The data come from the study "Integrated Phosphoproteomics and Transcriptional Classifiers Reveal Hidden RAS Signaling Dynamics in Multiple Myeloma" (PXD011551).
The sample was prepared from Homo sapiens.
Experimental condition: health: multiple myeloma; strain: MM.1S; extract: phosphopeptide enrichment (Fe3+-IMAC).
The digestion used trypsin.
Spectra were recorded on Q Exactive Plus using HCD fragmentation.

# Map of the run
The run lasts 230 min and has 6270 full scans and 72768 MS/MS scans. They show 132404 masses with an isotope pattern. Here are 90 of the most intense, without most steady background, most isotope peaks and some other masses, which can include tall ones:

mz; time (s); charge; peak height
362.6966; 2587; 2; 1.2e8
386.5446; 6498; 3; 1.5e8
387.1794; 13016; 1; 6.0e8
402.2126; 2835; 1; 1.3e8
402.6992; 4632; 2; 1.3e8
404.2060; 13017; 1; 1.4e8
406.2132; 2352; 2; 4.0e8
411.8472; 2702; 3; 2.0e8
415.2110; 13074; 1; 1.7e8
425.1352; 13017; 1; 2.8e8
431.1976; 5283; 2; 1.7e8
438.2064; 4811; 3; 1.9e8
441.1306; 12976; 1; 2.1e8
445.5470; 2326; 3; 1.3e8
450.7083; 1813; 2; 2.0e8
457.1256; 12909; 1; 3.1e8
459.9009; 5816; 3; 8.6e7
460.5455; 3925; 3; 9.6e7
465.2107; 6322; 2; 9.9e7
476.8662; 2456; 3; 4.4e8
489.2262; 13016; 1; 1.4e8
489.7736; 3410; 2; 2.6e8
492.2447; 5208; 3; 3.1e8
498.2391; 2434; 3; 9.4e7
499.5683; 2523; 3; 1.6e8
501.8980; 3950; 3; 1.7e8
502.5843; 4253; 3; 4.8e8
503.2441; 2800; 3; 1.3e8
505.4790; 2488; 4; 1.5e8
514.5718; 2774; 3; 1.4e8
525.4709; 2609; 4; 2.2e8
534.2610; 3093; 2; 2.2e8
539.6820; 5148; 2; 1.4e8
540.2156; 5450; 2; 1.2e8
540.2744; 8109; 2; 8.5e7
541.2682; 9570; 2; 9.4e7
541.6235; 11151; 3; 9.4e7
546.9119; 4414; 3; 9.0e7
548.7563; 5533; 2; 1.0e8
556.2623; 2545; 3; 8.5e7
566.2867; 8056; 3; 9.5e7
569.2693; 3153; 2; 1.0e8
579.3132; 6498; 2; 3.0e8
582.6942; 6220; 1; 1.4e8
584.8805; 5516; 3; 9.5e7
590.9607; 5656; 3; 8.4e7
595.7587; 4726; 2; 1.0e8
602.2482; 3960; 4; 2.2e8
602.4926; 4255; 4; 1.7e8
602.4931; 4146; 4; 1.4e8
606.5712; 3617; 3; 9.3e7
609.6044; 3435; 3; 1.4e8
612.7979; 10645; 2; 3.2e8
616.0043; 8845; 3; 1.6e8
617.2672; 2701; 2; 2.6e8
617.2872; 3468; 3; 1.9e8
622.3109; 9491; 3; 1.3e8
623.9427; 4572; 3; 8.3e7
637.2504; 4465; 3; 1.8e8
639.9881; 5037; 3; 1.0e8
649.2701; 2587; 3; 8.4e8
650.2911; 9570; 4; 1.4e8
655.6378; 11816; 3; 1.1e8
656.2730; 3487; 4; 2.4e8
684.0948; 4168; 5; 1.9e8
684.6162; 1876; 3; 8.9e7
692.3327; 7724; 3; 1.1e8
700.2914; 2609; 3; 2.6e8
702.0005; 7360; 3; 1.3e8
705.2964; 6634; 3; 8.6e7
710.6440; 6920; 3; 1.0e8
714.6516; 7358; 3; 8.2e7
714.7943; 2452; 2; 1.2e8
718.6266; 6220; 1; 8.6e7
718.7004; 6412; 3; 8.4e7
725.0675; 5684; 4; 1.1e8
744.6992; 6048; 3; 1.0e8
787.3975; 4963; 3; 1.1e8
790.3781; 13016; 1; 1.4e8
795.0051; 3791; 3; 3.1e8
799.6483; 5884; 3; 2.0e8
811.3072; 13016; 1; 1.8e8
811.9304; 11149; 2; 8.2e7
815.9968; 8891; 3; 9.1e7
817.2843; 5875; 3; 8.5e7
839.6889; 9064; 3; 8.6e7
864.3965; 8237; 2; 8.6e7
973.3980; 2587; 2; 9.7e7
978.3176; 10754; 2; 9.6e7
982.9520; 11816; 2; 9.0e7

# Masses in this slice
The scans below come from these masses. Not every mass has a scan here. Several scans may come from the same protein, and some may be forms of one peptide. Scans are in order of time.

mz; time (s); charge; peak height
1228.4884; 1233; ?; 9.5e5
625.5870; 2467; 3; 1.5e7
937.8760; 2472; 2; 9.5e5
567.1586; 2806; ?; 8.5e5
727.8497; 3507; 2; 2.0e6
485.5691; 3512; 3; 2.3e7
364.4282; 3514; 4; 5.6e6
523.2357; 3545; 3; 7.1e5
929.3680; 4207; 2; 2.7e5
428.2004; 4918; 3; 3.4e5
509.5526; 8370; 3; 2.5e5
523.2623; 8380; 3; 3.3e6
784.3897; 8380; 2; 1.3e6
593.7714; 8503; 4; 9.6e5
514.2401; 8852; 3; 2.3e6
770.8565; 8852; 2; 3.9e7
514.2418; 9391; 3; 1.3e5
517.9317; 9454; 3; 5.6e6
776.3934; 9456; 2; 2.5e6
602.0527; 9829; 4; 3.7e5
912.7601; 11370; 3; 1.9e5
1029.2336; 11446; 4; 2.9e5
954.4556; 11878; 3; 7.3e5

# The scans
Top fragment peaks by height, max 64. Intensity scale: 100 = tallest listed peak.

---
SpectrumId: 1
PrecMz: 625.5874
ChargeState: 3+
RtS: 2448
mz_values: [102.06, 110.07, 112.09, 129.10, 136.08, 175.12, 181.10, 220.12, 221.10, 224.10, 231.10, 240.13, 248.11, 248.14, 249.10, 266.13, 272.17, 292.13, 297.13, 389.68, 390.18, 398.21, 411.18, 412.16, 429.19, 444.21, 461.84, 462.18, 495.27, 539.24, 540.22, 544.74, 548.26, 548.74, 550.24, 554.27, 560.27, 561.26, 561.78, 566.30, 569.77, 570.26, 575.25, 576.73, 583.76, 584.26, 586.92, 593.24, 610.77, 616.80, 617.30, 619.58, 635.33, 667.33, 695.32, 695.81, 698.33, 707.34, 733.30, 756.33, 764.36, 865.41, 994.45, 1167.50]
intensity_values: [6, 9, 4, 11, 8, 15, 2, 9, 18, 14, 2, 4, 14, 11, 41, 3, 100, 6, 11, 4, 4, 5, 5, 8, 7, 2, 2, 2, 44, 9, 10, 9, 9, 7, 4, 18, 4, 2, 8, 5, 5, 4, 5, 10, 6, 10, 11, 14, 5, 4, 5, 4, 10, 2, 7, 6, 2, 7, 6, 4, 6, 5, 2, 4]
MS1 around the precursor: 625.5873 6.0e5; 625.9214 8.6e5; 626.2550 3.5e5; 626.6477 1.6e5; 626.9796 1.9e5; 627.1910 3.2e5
Fragment matches:
y1+: 175.12
y2+: 272.17
y5+: 593.24
y5++: 297.13
b2+: 266.13
b3+: 429.19
y4-H3PO4+: 398.21
y5-H3PO4+: 495.27
y5-H3PO4++: 248.14
y6-H3PO4+: 566.30
y7-H3PO4+: 733.30
y11-H3PO4++: 610.77
y13-H3PO4++: 756.33
b2-H2O+: 248.11
b2-NH3+: 249.10
b3-H2O+: 411.18
b3-NH3+: 412.16
b4-H2O+: 539.24
b4-NH3+: 540.22
b5-H2O+: 667.33
precursor-H2O+++: 619.58
int ET: 231.10
int YQ: 292.13
imm(E): 102.06
imm(H): 110.07
imm(R-NH3): 112.09
imm(Y): 136.08
Sequence: QHYQKETES(+79.97)APGS(+79.97)PR (0.95)
Protein: La-related protein 1 (LARP1, Q6PKG0)

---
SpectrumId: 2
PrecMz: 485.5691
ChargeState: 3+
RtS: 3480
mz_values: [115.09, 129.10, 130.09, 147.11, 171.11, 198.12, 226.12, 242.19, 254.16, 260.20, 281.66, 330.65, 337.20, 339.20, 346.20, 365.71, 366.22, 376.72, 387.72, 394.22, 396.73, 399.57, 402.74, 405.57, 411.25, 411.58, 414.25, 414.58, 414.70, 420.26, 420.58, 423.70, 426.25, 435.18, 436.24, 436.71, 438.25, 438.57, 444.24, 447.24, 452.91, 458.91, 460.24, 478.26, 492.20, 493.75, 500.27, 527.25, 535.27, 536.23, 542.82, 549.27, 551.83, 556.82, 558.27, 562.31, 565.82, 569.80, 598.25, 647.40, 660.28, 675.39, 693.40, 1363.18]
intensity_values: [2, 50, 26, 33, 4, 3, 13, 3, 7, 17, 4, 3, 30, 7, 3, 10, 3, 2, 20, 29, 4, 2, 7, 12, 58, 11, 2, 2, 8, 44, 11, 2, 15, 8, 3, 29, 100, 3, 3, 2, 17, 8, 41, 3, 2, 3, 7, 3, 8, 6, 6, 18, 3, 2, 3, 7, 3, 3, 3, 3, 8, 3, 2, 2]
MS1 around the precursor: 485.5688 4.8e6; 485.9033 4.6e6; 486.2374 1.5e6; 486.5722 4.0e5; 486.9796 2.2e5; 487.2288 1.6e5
Fragment matches:
y1+: 147.11
y2+: 260.20
y7++: 460.24
b3+: 435.18
b4+: 536.23
b9++: 598.25
y1-H2O+: 129.10
y1-NH3+: 130.09
y2-H2O+: 242.19
y7-H3PO4++: 411.25
b3-H3PO4+: 337.20
b4-H3PO4+: 438.25
b6-H3PO4++: 346.20
b7-H3PO4++: 436.71
b9-H3PO4++: 549.27
precursor-H3PO4+++: 452.91
int PQ-CO: 198.12
int PQ: 226.12
int PR: 254.16
int PQL: 339.20
Sequence: T(+79.97)PRTPRT(+79.97)PQLK (0.95)
Protein: La-related protein 1 (LARP1, Q6PKG0)

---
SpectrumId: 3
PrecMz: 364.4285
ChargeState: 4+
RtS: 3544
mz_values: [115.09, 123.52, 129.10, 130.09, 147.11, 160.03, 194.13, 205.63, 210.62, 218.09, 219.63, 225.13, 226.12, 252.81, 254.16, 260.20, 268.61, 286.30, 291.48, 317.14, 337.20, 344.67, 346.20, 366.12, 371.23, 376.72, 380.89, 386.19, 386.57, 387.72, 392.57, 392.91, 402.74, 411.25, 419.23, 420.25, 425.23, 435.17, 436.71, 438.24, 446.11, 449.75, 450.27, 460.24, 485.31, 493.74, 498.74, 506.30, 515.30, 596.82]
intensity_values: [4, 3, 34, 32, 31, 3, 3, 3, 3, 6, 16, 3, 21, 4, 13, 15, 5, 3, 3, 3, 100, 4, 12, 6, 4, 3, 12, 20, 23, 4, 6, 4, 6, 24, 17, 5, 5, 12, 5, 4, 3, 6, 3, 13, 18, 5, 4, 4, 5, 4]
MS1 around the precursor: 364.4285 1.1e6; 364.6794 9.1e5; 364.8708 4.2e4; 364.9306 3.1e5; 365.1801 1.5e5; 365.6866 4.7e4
Same neutral mass as scan 2, at another charge. Shared peaks include that scan's b3+, y1+, y2+ and y7++.
Fragment matches:
y1+: 147.11
y2+: 260.20
y4+: 485.31
y7++: 460.24
y10+++: 425.23
b3+: 435.17
b3++: 218.09
b4++: 268.61
b5++: 317.14
y1-H2O+: 129.10
y1-NH3+: 130.09
y3-NH3+: 371.23
y7-H3PO4++: 411.25
b3-H3PO4+: 337.20
b4-H3PO4+: 438.24
b4-H3PO4++: 219.63
b6-H3PO4++: 346.20
b6-H2O++: 386.19
b7-H3PO4++: 436.71
int PQ: 226.12
int PR: 254.16
Sequence: T(+79.97)PRTPRT(+79.97)PQLK (0.60) or TPRT(+79.97)PRT(+79.97)PQLK (0.30) or T(+79.97)PRT(+79.97)PRTPQLK (0.10)
Positional isomers that this scan does not fully resolve.
Protein: La-related protein 1 (LARP1, Q6PKG0)

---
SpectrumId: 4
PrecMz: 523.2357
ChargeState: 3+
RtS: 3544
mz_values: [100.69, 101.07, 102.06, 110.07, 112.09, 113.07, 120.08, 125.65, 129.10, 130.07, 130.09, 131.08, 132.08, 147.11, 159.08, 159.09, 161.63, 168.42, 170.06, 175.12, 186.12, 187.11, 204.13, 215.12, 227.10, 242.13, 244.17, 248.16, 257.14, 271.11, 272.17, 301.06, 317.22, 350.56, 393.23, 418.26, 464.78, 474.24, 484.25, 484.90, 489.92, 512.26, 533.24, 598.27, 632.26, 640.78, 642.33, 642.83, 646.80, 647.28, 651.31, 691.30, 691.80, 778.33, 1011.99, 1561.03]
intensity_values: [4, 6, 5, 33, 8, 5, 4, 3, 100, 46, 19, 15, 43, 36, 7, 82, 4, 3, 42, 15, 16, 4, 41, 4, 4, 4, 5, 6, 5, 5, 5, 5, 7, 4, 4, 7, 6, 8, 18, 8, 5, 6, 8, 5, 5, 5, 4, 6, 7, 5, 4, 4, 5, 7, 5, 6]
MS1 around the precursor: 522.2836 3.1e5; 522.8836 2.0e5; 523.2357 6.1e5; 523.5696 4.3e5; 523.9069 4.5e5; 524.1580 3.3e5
Fragment matches:
y1+: 147.11
y2+: 204.13
y3+: 317.22
y4+: 418.26
y9++: 533.24
y11++: 640.78
y12++: 691.30
y1-H2O+: 129.10
y1-NH3+: 130.09
y2-H2O+: 186.12
y2-NH3+: 187.11
y9-H3PO4++: 484.25
y12-H3PO4++: 642.33
imm(Q): 101.07
imm(H): 110.07
imm(W): 159.09
y12-H3PO4++ isotope: 642.83
y12++ isotope: 691.80
Sequence: WTSQHSNT(+79.97)QTLGK (0.60) or WTSQHS(+79.97)NTQTLGK (0.35)
Positional isomers that this scan does not fully resolve.
Protein: La-related protein 1 (LARP1, Q6PKG0)

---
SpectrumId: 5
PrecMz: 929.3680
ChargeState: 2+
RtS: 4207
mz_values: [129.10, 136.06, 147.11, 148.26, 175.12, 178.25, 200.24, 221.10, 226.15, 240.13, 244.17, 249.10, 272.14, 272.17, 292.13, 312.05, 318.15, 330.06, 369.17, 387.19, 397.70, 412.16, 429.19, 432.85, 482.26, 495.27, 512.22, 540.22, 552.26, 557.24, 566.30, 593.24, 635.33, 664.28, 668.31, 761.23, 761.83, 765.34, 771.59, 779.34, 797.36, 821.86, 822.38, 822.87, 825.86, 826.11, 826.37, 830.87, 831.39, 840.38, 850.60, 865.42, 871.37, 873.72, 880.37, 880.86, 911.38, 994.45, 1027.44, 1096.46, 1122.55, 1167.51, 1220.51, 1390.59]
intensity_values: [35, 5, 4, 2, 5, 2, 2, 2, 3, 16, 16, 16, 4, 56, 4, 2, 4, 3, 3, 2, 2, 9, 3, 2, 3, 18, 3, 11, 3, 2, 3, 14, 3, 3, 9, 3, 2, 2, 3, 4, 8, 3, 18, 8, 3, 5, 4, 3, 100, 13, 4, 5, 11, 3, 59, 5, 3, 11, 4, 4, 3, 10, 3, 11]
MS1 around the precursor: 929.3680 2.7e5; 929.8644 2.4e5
Against scan 1, the neutral mass is about 17.02 Da lighter. Recurring here: scan 1's y1+, y2+ and y5+. Moved by the same mass: scan 1's b3+ to 412.16.
Fragment matches:
y1+: 175.12
y2+: 272.17
y5+: 593.24
y6+: 664.28
b2+: 249.10
b3+: 412.16
b4+: 540.22
b5+: 668.31
b6+: 797.36
b8+: 1027.44
y5-H3PO4+: 495.27
y6-H3PO4+: 566.30
b6-H2O+: 779.34
b9-H3PO4+: 1096.46
b10-H3PO4+: 1167.51
a2+: 221.10
a4+: 512.22
precursor-H3PO4++: 880.37
int YQ: 292.13
int HYQ: 429.19
Sequence: (-17.03)-QHYQKETES(+79.97)APGS(+79.97)PR (0.85) or (-17.03)-QHYQKET(+79.97)ESAPGS(+79.97)PR (0.10)
Positional isomers that this scan does not fully resolve.
Protein: La-related protein 1 (LARP1, Q6PKG0)

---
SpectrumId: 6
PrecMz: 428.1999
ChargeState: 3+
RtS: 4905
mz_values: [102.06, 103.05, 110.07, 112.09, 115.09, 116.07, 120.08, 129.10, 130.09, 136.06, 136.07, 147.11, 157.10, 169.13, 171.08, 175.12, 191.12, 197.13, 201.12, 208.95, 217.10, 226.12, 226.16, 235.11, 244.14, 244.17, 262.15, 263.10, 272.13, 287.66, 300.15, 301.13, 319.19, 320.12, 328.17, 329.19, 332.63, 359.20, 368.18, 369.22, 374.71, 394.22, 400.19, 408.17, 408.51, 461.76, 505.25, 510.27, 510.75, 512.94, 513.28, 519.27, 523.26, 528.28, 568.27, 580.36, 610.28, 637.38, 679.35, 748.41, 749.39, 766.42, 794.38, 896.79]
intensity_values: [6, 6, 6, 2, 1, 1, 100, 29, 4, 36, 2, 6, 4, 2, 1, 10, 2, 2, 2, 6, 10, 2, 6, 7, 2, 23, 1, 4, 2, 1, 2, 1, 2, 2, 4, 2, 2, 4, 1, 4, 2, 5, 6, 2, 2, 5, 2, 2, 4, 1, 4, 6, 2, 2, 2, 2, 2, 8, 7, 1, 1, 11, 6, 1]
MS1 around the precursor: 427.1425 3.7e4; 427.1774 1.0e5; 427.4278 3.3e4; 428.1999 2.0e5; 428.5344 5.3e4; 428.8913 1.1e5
Fragment matches:
y1+: 147.11
y2+: 244.17
y6++: 368.18
y9++: 510.75
y10++: 568.27
b2+: 263.10
b3+: 320.12
y1-H2O+: 129.10
y1-NH3+: 130.09
y2-H2O+: 226.16
y5-H3PO4+: 580.36
y6-H3PO4+: 637.38
y6-H3PO4++: 319.19
y7-H3PO4+: 766.42
y9-H3PO4++: 461.76
y10-H3PO4++: 519.27
a2+: 235.11
int GV: 157.10
imm(E): 102.06
imm(R-NH3): 112.09
imm(F): 120.08
Sequence: FDGVEGPRT(+79.97)PK (0.99)
Protein: La-related protein 1 (LARP1, Q6PKG0)

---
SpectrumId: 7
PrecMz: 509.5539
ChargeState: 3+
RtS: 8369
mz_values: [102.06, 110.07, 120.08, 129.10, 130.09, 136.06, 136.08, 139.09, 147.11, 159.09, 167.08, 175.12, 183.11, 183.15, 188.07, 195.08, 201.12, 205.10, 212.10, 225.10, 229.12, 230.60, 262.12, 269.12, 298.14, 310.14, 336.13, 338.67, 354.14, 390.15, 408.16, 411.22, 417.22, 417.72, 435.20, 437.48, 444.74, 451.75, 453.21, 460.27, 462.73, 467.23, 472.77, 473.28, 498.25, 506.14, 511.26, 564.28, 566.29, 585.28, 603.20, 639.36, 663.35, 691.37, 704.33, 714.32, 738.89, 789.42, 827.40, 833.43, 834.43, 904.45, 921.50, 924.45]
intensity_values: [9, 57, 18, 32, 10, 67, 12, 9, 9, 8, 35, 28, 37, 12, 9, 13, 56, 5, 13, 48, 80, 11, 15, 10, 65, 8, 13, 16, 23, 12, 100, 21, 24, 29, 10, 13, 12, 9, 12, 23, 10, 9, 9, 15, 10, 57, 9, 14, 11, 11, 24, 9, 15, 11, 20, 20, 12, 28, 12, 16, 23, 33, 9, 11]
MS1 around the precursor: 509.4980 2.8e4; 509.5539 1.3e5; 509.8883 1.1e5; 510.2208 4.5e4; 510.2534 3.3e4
Fragment matches:
y1+: 205.10
y2+: 262.12
y4+: 498.25
y5+: 585.28
y6+: 714.32
y7+: 827.40
y8++: 462.73
y9++: 511.26
b2+: 225.10
b4+: 506.14
b5+: 603.20
b4-H3PO4+: 408.16
int ESH-H2O: 336.13
int ESH: 354.14
int ESHV: 453.21
int LESH: 467.23
int PLESH: 564.28
int PLESHV: 663.35
imm(E): 102.06
imm(H): 110.07
imm(W): 159.09
Sequence: HSS(+79.97)NPPLESHVGW (0.90) or HS(+79.97)SNPPLESHVGW (0.05)
Positional isomers that this scan does not fully resolve.
Protein: La-related protein 1 (LARP1, Q6PKG0)

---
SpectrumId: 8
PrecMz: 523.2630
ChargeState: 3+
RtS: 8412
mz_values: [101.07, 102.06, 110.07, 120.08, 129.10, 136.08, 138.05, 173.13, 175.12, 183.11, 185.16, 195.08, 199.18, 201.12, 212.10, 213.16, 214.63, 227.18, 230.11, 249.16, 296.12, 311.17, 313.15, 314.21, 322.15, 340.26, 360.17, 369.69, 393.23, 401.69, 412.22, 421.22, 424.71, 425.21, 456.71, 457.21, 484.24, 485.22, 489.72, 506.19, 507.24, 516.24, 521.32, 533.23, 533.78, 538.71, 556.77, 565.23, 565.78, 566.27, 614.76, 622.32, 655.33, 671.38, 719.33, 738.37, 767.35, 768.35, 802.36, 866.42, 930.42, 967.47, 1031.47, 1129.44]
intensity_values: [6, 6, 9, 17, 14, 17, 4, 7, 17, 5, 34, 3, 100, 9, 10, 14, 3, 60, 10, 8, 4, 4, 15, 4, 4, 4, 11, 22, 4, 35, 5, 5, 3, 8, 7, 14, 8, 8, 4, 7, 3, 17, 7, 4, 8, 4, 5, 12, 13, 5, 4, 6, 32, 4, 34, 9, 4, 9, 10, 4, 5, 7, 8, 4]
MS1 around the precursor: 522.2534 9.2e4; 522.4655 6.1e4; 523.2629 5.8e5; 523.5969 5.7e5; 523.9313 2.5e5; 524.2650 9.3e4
Fragment matches:
y1+: 175.12
y2+: 322.15
y3+: 485.22
y5+: 719.33
y5++: 360.17
y8+: 1129.44
y8++: 565.23
y9++: 614.76
b2+: 227.18
b3+: 340.26
y3-CH4SO+: 421.22
y5-CH4SO+: 655.33
y6-H3PO4+: 802.36
y6-H3PO4++: 401.69
y7-H3PO4+: 930.42
y7-NH3++: 506.19
y8-H3PO4+: 1031.47
y8-H3PO4++: 516.24
y8-CH4SO++: 533.23
y9-H3PO4++: 565.78
y10-H3PO4++: 622.32
a2+: 199.18
int VT-CO: 173.13
int VT-H2O: 183.11
int IV-CO: 185.16
int VT: 201.12
int TQ-H2O: 212.10
int IV: 213.16
int TQ: 230.11
int IVT: 314.21
imm(Q): 101.07
imm(H): 110.07
imm(Y): 136.08
Sequence: ILIVTQT(+79.97)PHYM(+15.99)R (0.99)
Protein: La-related protein 1 (LARP1, Q6PKG0)

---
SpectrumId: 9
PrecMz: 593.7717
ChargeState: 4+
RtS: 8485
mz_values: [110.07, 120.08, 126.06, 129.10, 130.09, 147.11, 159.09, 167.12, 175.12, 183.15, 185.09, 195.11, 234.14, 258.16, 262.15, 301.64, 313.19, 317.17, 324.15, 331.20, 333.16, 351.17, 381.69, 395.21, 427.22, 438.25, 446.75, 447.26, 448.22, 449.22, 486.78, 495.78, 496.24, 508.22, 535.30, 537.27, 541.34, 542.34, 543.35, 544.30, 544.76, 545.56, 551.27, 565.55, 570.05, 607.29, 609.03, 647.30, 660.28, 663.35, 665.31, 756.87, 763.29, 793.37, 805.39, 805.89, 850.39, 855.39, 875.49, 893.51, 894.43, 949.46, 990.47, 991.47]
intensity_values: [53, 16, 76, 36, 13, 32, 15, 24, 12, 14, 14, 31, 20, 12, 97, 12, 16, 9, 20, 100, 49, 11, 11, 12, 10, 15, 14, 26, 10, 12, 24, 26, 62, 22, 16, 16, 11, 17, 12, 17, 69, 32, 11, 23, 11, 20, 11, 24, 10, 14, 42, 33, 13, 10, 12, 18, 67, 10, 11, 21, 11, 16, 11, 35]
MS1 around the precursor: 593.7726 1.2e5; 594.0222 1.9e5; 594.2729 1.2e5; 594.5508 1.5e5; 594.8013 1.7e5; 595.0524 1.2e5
Fragment matches:
y1+: 175.12
y2+: 262.15
y4+: 508.22
y5+: 607.29
y6+: 793.37
y7+: 850.39
y8+: 949.46
y13++: 756.87
y14++: 805.39
y14+++: 537.27
b2+: 258.16
b3+: 395.21
b6+: 763.29
b5-H3PO4+: 551.27
b6-H3PO4+: 665.31
b6-H3PO4++: 333.16
b7-H3PO4++: 381.69
int PLES: 427.22
int PLESHV: 663.35
imm(H): 110.07
imm(W): 159.09
y14++ isotope: 805.89
Sequence: TRHS(+79.97)SNPPLESHVGWVMDSR (0.75) or TRHSS(+79.97)NPPLESHVGWVMDSR (0.20)
Positional isomers that this scan does not fully resolve.
Protein: La-related protein 1 (LARP1, Q6PKG0)

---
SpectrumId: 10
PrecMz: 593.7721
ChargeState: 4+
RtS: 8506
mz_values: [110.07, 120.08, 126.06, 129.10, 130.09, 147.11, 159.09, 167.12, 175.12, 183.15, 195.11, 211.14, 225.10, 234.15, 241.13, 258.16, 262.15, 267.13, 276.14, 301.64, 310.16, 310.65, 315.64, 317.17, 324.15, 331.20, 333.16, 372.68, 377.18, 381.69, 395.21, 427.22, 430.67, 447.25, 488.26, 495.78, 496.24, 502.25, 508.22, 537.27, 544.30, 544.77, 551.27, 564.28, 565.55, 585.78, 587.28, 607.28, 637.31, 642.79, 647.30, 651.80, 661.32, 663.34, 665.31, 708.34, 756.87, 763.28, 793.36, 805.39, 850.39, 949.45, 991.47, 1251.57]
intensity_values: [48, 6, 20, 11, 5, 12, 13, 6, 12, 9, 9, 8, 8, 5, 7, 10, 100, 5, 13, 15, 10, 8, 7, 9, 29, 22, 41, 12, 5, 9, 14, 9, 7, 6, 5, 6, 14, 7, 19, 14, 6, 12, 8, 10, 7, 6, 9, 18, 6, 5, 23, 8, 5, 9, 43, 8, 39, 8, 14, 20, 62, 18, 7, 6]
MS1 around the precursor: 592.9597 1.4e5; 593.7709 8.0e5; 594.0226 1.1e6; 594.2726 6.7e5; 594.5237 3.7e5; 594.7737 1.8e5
Fragment matches:
y1+: 175.12
y2+: 262.15
y3+: 377.18
y4+: 508.22
y5+: 607.28
y6+: 793.36
y7+: 850.39
y8+: 949.45
y10++: 587.28
y11++: 651.80
y12++: 708.34
y13++: 756.87
y14++: 805.39
y14+++: 537.27
b2+: 258.16
b3+: 395.21
b6+: 763.28
b7++: 430.67
y11-H2O++: 642.79
b2-NH3+: 241.13
b5-H3PO4+: 551.27
b5-H3PO4++: 276.14
b6-H3PO4+: 665.31
b6-H3PO4++: 333.16
b7-H3PO4++: 381.69
int PP-CO: 167.12
int PL-CO: 183.15
int PP: 195.11
int PL: 211.14
int SH: 225.10
int PLES: 427.22
int PLESH: 564.28
int PLESHV: 663.34
imm(H): 110.07
imm(W): 159.09
Sequence: TRHS(+79.97)SNPPLESHVGWVMDSR (0.65) or TRHSS(+79.97)NPPLESHVGWVMDSR (0.30)
Positional isomers that this scan does not fully resolve.
Protein: La-related protein 1 (LARP1, Q6PKG0)

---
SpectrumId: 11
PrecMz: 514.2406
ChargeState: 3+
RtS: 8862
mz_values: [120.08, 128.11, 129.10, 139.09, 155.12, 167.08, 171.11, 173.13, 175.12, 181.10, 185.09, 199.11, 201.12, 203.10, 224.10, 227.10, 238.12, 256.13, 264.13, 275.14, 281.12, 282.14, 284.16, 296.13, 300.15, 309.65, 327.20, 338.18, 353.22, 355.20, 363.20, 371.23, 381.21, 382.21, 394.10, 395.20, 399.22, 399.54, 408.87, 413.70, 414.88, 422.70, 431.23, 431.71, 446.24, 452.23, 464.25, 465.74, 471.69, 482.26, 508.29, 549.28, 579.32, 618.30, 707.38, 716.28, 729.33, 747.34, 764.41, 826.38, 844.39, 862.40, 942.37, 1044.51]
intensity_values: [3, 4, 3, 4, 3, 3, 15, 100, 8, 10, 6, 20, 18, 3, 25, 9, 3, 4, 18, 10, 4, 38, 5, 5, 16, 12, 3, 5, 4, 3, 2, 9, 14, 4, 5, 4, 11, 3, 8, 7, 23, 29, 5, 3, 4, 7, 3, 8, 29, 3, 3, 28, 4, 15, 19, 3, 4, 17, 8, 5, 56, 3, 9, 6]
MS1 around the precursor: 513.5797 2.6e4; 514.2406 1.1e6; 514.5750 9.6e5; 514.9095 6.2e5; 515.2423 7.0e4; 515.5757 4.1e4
Fragment matches:
y1+: 175.12
y2+: 338.18
y3+: 452.23
y4+: 549.28
y4++: 275.14
y5+: 716.28
y7+: 942.37
y7++: 471.69
b2+: 201.12
b4+: 399.22
y5-H3PO4+: 618.30
y5-H3PO4++: 309.65
y6-H3PO4+: 747.34
y7-H3PO4+: 844.39
y7-H3PO4++: 422.70
y9-H3PO4+: 1044.51
b4-H2O+: 381.21
b5-H2O+: 482.26
a2+: 173.13
a4+: 371.23
int PT-CO: 171.11
int PT-H2O: 181.10
int TT-H2O: 185.09
int PT: 199.11
int TT: 203.10
int PE: 227.10
int PTT-H2O: 282.14
int PTT: 300.15
int PES(+79.97): 394.10
Sequence: SLPTTVPES(+79.97)PNYR (0.99)
Protein: La-related protein 1 (LARP1, Q6PKG0)

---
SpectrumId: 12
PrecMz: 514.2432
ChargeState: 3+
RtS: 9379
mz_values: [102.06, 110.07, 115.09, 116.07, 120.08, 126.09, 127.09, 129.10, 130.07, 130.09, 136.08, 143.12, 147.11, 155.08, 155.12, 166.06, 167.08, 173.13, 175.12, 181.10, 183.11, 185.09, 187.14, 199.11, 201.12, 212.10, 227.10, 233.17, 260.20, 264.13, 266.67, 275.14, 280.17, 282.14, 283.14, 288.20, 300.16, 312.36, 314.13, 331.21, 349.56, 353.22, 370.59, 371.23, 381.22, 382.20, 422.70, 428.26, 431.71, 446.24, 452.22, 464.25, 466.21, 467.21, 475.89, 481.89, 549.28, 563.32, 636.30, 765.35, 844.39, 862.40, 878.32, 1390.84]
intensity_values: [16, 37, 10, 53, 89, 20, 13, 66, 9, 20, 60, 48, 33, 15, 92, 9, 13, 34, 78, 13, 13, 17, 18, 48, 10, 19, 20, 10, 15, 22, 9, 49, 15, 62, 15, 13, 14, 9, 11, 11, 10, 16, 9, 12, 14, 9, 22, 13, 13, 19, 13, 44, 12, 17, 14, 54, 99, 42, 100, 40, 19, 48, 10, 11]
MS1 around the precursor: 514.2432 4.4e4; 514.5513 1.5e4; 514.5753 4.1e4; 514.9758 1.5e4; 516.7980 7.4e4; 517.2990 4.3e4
Fragment matches:
y1+: 175.12
y3+: 452.22
y4+: 549.28
y4++: 275.14
y5+: 636.30
y6+: 765.35
y7+: 862.40
y7++: 431.71
y7-H2O+: 844.39
y7-H2O++: 422.70
b2-H3PO4+: 183.11
b3-H3PO4+: 280.17
b4-H3PO4+: 381.22
int PTT-H2O: 282.14
int PTT: 300.16
int PES: 314.13
imm(E): 102.06
imm(Y): 136.08
Sequence: S(+79.97)LPTTVPESPNYR (0.45) or SLPT(+79.97)TVPESPNYR (0.20) or SLPTT(+79.97)VPESPNYR (0.20)
Positional isomers that this scan does not fully resolve.
Protein: La-related protein 1 (LARP1, Q6PKG0)

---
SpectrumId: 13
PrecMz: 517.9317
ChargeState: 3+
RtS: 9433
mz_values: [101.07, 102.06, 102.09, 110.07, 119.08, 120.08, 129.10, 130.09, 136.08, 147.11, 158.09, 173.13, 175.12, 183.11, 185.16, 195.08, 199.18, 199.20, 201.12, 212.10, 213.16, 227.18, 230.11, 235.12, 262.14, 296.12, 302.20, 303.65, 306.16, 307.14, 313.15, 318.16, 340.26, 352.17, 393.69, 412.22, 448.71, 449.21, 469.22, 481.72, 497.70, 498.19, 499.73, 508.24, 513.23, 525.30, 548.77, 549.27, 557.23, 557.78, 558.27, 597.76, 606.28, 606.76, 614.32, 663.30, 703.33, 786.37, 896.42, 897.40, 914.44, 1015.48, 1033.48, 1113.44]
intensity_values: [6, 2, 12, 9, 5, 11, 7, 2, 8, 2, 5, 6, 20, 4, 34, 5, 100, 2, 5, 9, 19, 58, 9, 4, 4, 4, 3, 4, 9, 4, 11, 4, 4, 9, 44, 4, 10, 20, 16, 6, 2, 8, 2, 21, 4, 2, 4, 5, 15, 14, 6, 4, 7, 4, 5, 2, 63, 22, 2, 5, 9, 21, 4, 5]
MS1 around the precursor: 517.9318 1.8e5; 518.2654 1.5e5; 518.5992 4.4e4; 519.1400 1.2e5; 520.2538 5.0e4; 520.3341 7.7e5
Compared with scan 8, this peptide measures about 15.99 Da lighter. The peaks in common include scan 8's b2+, b3+ and y1+. Moved by the same mass, divided by the ion's charge: that scan's y2+ to 306.16, y3+ to 469.22, y5+ to 703.33, y5++ to 352.17, y8++ to 557.23.
Fragment matches:
y1+: 175.12
y2+: 306.16
y3+: 469.22
y3++: 235.12
y4+: 606.28
y4++: 303.65
y5+: 703.33
y5++: 352.17
y8++: 557.23
y9++: 606.76
y10++: 663.30
b2+: 227.18
b3+: 340.26
y1-NH3+: 158.09
y6-H3PO4+: 786.37
y6-H3PO4++: 393.69
y7-H3PO4+: 914.44
y7-H2O++: 497.70
y7-NH3++: 498.19
y8-H3PO4+: 1015.48
y8-H3PO4++: 508.24
y9-H2O++: 597.76
y10-H3PO4++: 614.32
a2+: 199.18
int VT-CO: 173.13
int VT-H2O: 183.11
int IV-CO: 185.16
int VT: 201.12
int TQ-H2O: 212.10
int IV: 213.16
int TQ: 230.11
imm(Q): 101.07
imm(H): 110.07
imm(Y): 136.08
Sequence: ILIVTQT(+79.97)PHYMR (0.99)
Protein: La-related protein 1 (LARP1, Q6PKG0)

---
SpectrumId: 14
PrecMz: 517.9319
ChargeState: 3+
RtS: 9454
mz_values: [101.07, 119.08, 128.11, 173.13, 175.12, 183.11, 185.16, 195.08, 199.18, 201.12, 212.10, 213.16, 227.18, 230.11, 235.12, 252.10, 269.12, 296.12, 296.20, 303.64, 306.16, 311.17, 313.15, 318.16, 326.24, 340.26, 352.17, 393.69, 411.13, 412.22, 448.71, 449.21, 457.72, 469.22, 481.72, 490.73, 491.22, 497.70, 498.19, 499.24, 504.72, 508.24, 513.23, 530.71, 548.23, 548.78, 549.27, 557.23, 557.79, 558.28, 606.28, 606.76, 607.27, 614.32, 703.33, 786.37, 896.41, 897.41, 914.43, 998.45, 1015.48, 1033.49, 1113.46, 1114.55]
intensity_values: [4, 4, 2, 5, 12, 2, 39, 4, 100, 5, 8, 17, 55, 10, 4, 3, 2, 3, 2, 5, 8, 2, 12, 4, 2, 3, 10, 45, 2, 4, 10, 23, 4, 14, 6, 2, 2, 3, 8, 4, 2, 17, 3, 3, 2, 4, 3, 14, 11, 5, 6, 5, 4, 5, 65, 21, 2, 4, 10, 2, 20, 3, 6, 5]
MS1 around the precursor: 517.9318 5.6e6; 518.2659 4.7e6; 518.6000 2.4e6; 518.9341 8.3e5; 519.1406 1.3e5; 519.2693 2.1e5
Same precursor as scan 13 and at about the same time. Recurring here: that scan's y2+, y3+, y4+, y4++, y5+, y5++, y8++ and y9++.
Fragment matches:
y1+: 175.12
y2+: 306.16
y3+: 469.22
y4+: 606.28
y4++: 303.64
y5+: 703.33
y5++: 352.17
y8+: 1113.46
y8++: 557.23
y9++: 606.76
b2+: 227.18
b3+: 340.26
y6-H3PO4+: 786.37
y6-H3PO4++: 393.69
y7-H3PO4+: 914.43
y7-H3PO4++: 457.72
y7-H2O++: 497.70
y7-NH3++: 498.19
y8-H3PO4+: 1015.48
y8-H3PO4++: 508.24
y8-H2O++: 548.23
y9-H3PO4+: 1114.55
y10-H3PO4++: 614.32
a2+: 199.18
int VT-CO: 173.13
int VT-H2O: 183.11
int IV-CO: 185.16
int VT: 201.12
int TQ-H2O: 212.10
int IV: 213.16
int TQ: 230.11
int PH: 235.12
int LIV: 326.24
int TQT(+79.97): 411.13
imm(Q): 101.07
Sequence: ILIVTQT(+79.97)PHYMR (0.99)
Protein: La-related protein 1 (LARP1, Q6PKG0)

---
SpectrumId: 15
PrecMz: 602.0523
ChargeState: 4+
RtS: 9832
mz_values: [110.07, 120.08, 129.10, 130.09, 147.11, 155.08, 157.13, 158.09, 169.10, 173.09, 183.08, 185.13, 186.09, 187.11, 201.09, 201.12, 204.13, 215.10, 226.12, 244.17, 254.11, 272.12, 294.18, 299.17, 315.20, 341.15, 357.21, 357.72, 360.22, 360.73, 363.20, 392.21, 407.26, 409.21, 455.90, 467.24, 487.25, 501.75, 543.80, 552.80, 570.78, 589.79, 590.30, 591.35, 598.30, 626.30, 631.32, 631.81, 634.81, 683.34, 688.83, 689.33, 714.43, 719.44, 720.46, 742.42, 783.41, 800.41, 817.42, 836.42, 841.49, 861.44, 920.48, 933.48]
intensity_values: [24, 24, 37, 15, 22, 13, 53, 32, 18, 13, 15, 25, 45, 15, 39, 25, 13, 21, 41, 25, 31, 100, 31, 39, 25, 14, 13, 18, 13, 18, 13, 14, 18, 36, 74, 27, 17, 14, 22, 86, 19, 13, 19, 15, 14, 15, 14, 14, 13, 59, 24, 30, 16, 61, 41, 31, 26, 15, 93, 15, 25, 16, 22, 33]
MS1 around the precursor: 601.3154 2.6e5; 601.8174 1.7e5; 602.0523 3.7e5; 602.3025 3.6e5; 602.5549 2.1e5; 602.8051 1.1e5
Fragment matches:
y1+: 147.11
y3+: 315.20
y8+: 836.42
y9+: 933.48
y9++: 467.24
b2+: 186.09
b3+: 299.17
y1-H2O+: 129.10
y1-NH3+: 130.09
y2-NH3+: 201.12
y10-H3PO4++: 501.75
a2+: 158.09
imm(H): 110.07
Sequence: NALPPVLTTVNGQS(+79.97)PPEHSAPAK (0.85) or something unlisted (0.15)
Protein: La-related protein 1 (LARP1, Q6PKG0)

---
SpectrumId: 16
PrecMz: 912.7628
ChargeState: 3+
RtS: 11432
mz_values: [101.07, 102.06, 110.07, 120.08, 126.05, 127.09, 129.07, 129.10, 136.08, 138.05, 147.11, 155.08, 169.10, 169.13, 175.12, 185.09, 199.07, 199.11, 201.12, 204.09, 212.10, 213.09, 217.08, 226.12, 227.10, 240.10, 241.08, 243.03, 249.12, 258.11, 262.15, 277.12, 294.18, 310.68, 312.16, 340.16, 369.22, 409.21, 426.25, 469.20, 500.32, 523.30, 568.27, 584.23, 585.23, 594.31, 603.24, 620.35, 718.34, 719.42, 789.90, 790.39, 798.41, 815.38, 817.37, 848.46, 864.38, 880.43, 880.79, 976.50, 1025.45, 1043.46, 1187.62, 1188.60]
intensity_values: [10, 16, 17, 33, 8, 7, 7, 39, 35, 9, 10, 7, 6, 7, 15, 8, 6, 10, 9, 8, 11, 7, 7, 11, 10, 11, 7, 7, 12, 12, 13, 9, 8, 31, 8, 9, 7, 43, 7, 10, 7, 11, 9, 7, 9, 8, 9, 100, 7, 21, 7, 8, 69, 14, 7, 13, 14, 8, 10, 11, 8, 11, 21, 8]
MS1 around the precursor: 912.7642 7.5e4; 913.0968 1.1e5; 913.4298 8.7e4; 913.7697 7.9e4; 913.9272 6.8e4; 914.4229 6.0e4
Fragment matches:
y1+: 175.12
y3+: 369.22
y4+: 426.25
y5+: 523.30
y5++: 262.15
y6+: 620.35
y6++: 310.68
y7+: 719.42
y8+: 848.46
y11+: 1187.62
y11++: 594.31
y15++: 798.41
b2+: 258.11
y15-NH3++: 789.90
b2-H2O+: 240.10
b2-NH3+: 241.08
b5-H2O+: 603.24
b7-H3PO4+: 817.37
b9-H3PO4+: 1043.46
a1+: 102.06
int PG-CO: 127.09
int PG: 155.08
int DP-CO: 185.09
int DT-H2O: 199.07
int PE-CO: 199.11
int PN: 212.10
int DP: 213.09
int DT: 217.08
int PE: 227.10
int PPV: 294.18
int PVD: 312.16
int PNQ: 340.16
int PPVD: 409.21
int PNQE: 469.20
int PNQEV: 568.27
imm(Q): 101.07
imm(F): 120.08
Sequence: EQFDTLT(+79.97)PEPPVDPNQEVPPGPPR (0.65) or EQFDT(+79.97)LTPEPPVDPNQEVPPGPPR (0.20)
Positional isomers that this scan does not fully resolve.
Protein: La-related protein 1 (LARP1, Q6PKG0)

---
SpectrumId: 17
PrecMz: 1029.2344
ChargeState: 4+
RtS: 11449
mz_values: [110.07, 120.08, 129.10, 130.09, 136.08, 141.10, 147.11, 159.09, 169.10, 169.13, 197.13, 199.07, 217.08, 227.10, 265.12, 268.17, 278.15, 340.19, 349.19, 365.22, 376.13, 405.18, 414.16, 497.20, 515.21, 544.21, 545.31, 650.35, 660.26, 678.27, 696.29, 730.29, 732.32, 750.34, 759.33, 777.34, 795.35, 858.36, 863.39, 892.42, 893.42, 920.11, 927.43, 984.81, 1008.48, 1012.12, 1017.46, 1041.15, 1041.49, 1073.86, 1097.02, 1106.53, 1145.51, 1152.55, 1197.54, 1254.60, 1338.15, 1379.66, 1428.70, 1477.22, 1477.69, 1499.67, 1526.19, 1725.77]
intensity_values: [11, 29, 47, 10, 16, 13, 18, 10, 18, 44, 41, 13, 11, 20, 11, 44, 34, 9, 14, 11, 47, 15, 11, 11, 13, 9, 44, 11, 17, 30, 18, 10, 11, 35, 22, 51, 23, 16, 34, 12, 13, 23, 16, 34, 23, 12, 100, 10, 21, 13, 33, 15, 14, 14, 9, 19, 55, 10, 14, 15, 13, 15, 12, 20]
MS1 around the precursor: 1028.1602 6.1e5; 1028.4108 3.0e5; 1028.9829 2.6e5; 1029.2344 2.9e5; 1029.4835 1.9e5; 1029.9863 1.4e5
Fragment matches:
y1+: 147.11
y8+: 893.42
y10+: 1145.51
y13+: 1499.67
y13++: 750.34
y15+: 1725.77
y15++: 863.39
y16++: 927.43
y19++: 1097.02
y23++: 1338.15
y26+++: 1017.46
y27+++: 1041.15
y29+++: 1106.53
b7+: 696.29
b8+: 795.35
y1-H2O+: 129.10
y1-NH3+: 130.09
y20-NH3++: 1152.55
y24-H3PO4++: 1379.66
b5-H2O+: 414.16
b6-H2O+: 515.21
b7-H2O+: 678.27
b8-H2O+: 777.34
int AP-CO: 141.10
int AP: 169.10
int VP-CO: 169.13
int VP: 197.13
int SE-H2O: 199.07
int SE: 217.08
int PE: 227.10
int TY: 265.12
int PVA: 268.17
int PEI: 340.19
int PVAP: 365.22
int PPT(+79.97): 376.13
int PPT(+79.97)PA: 544.21
int PPT(+79.97)PAW: 730.29
imm(H): 110.07
imm(Y): 136.08
imm(W): 159.09
y27+++ isotope: 1041.49
Sequence: GSESATYVPVAPPT(+79.97)PAWQPEIKPEPAWHDQDETSSVK as its M+2 isotope (0.90)
Protein: La-related protein 1 (LARP1, Q6PKG0)

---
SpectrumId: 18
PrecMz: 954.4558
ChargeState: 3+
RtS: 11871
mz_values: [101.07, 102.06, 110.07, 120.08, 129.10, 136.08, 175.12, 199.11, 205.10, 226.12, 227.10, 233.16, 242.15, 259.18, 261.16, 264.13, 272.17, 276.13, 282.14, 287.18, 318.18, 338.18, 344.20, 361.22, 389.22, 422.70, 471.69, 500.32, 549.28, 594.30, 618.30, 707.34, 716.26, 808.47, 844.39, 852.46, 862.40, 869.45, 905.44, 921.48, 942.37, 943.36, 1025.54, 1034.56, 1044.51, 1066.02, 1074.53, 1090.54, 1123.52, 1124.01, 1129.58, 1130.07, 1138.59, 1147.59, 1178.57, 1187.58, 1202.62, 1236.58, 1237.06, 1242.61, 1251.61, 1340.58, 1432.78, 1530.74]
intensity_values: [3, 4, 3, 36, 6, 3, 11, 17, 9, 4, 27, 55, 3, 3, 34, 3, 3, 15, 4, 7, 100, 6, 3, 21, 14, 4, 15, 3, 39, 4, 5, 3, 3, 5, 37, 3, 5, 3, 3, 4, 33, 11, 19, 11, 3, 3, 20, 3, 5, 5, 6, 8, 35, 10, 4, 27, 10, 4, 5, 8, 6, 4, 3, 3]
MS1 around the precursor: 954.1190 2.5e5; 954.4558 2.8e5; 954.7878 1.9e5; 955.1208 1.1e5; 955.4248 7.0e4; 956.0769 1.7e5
Fragment matches:
y1+: 175.12
y2+: 338.18
y4+: 549.28
y7+: 942.37
y7++: 471.69
y11+: 1340.58
y19++: 1123.52
b2+: 261.16
b3+: 318.18
b4+: 389.22
y5-H3PO4+: 618.30
y7-H3PO4+: 844.39
y7-H3PO4++: 422.70
y9-H3PO4+: 1044.51
y11-H3PO4+: 1242.61
y19-H3PO4++: 1074.53
y21-H3PO4++: 1187.58
y23-H3PO4++: 1251.61
a2+: 233.16
a4+: 361.22
int PT: 199.11
int FG: 205.10
int GAP: 226.12
int PE: 227.10
int FGA: 276.13
imm(E): 102.06
imm(F): 120.08
imm(Y): 136.08
Sequence: LFGAPEPSTIARS(+79.97)LPTTVPES(+79.97)PNYR as its M+1 isotope (0.60) or LFGAPEPS(+79.97)TIARSLPTTVPES(+79.97)PNYR as its M+1 isotope (0.20) or LFGAPEPST(+79.97)IARSLPTTVPES(+79.97)PNYR as its M+1 isotope (0.10)
Positional isomers that this scan does not fully resolve.
Protein: La-related protein 1 (LARP1, Q6PKG0)

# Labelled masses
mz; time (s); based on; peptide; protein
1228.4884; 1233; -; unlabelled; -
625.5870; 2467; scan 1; QHYQKETES(+79.97)APGS(+79.97)PR; LARP1
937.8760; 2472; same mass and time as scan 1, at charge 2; QHYQKETES(+79.97)APGS(+79.97)PR; LARP1
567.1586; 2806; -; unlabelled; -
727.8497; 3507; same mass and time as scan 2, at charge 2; T(+79.97)PRTPRT(+79.97)PQLK; LARP1
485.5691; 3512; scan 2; T(+79.97)PRTPRT(+79.97)PQLK; LARP1
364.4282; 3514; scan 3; T(+79.97)PRTPRT(+79.97)PQLK (site uncertain); LARP1
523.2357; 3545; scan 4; WTSQHSNT(+79.97)QTLGK (site uncertain); LARP1
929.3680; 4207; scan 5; (-17.03)-QHYQKETES(+79.97)APGS(+79.97)PR (site uncertain); LARP1
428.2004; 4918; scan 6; FDGVEGPRT(+79.97)PK; LARP1
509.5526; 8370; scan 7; HSS(+79.97)NPPLESHVGW (site uncertain); LARP1
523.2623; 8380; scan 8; ILIVTQT(+79.97)PHYM(+15.99)R; LARP1
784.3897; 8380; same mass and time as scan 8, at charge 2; ILIVTQT(+79.97)PHYM(+15.99)R; LARP1
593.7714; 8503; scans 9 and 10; TRHS(+79.97)SNPPLESHVGWVMDSR (site uncertain); LARP1
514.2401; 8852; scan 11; SLPTTVPES(+79.97)PNYR; LARP1
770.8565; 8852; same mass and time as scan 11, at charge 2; SLPTTVPES(+79.97)PNYR; LARP1
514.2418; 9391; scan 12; S(+79.97)LPTTVPESPNYR (site uncertain); LARP1
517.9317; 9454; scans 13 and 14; ILIVTQT(+79.97)PHYMR; LARP1
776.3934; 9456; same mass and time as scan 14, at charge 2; ILIVTQT(+79.97)PHYMR; LARP1
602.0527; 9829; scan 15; NALPPVLTTVNGQS(+79.97)PPEHSAPAK; LARP1
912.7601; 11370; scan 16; EQFDTLT(+79.97)PEPPVDPNQEVPPGPPR (site uncertain); LARP1
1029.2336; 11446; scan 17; GSESATYVPVAPPT(+79.97)PAWQPEIKPEPAWHDQDETSSVK as its M+2 isotope; LARP1
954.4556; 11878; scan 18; LFGAPEPSTIARS(+79.97)LPTTVPES(+79.97)PNYR as its M+1 isotope (site uncertain); LARP1

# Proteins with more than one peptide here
- Scans 1, 2, 3, 4, 5, 6, 7, 8, 9, 10, 11, 12, 13, 14, 15, 16, 17 and 18: 12 peptides of La-related protein 1 (LARP1, Q6PKG0). These scans cover residues 130-152, 290-326, 368-378, 509-523, 643-654, 718-741, 754-778, 782-792, 820-839 and 1084-1096 of its 1096 residues.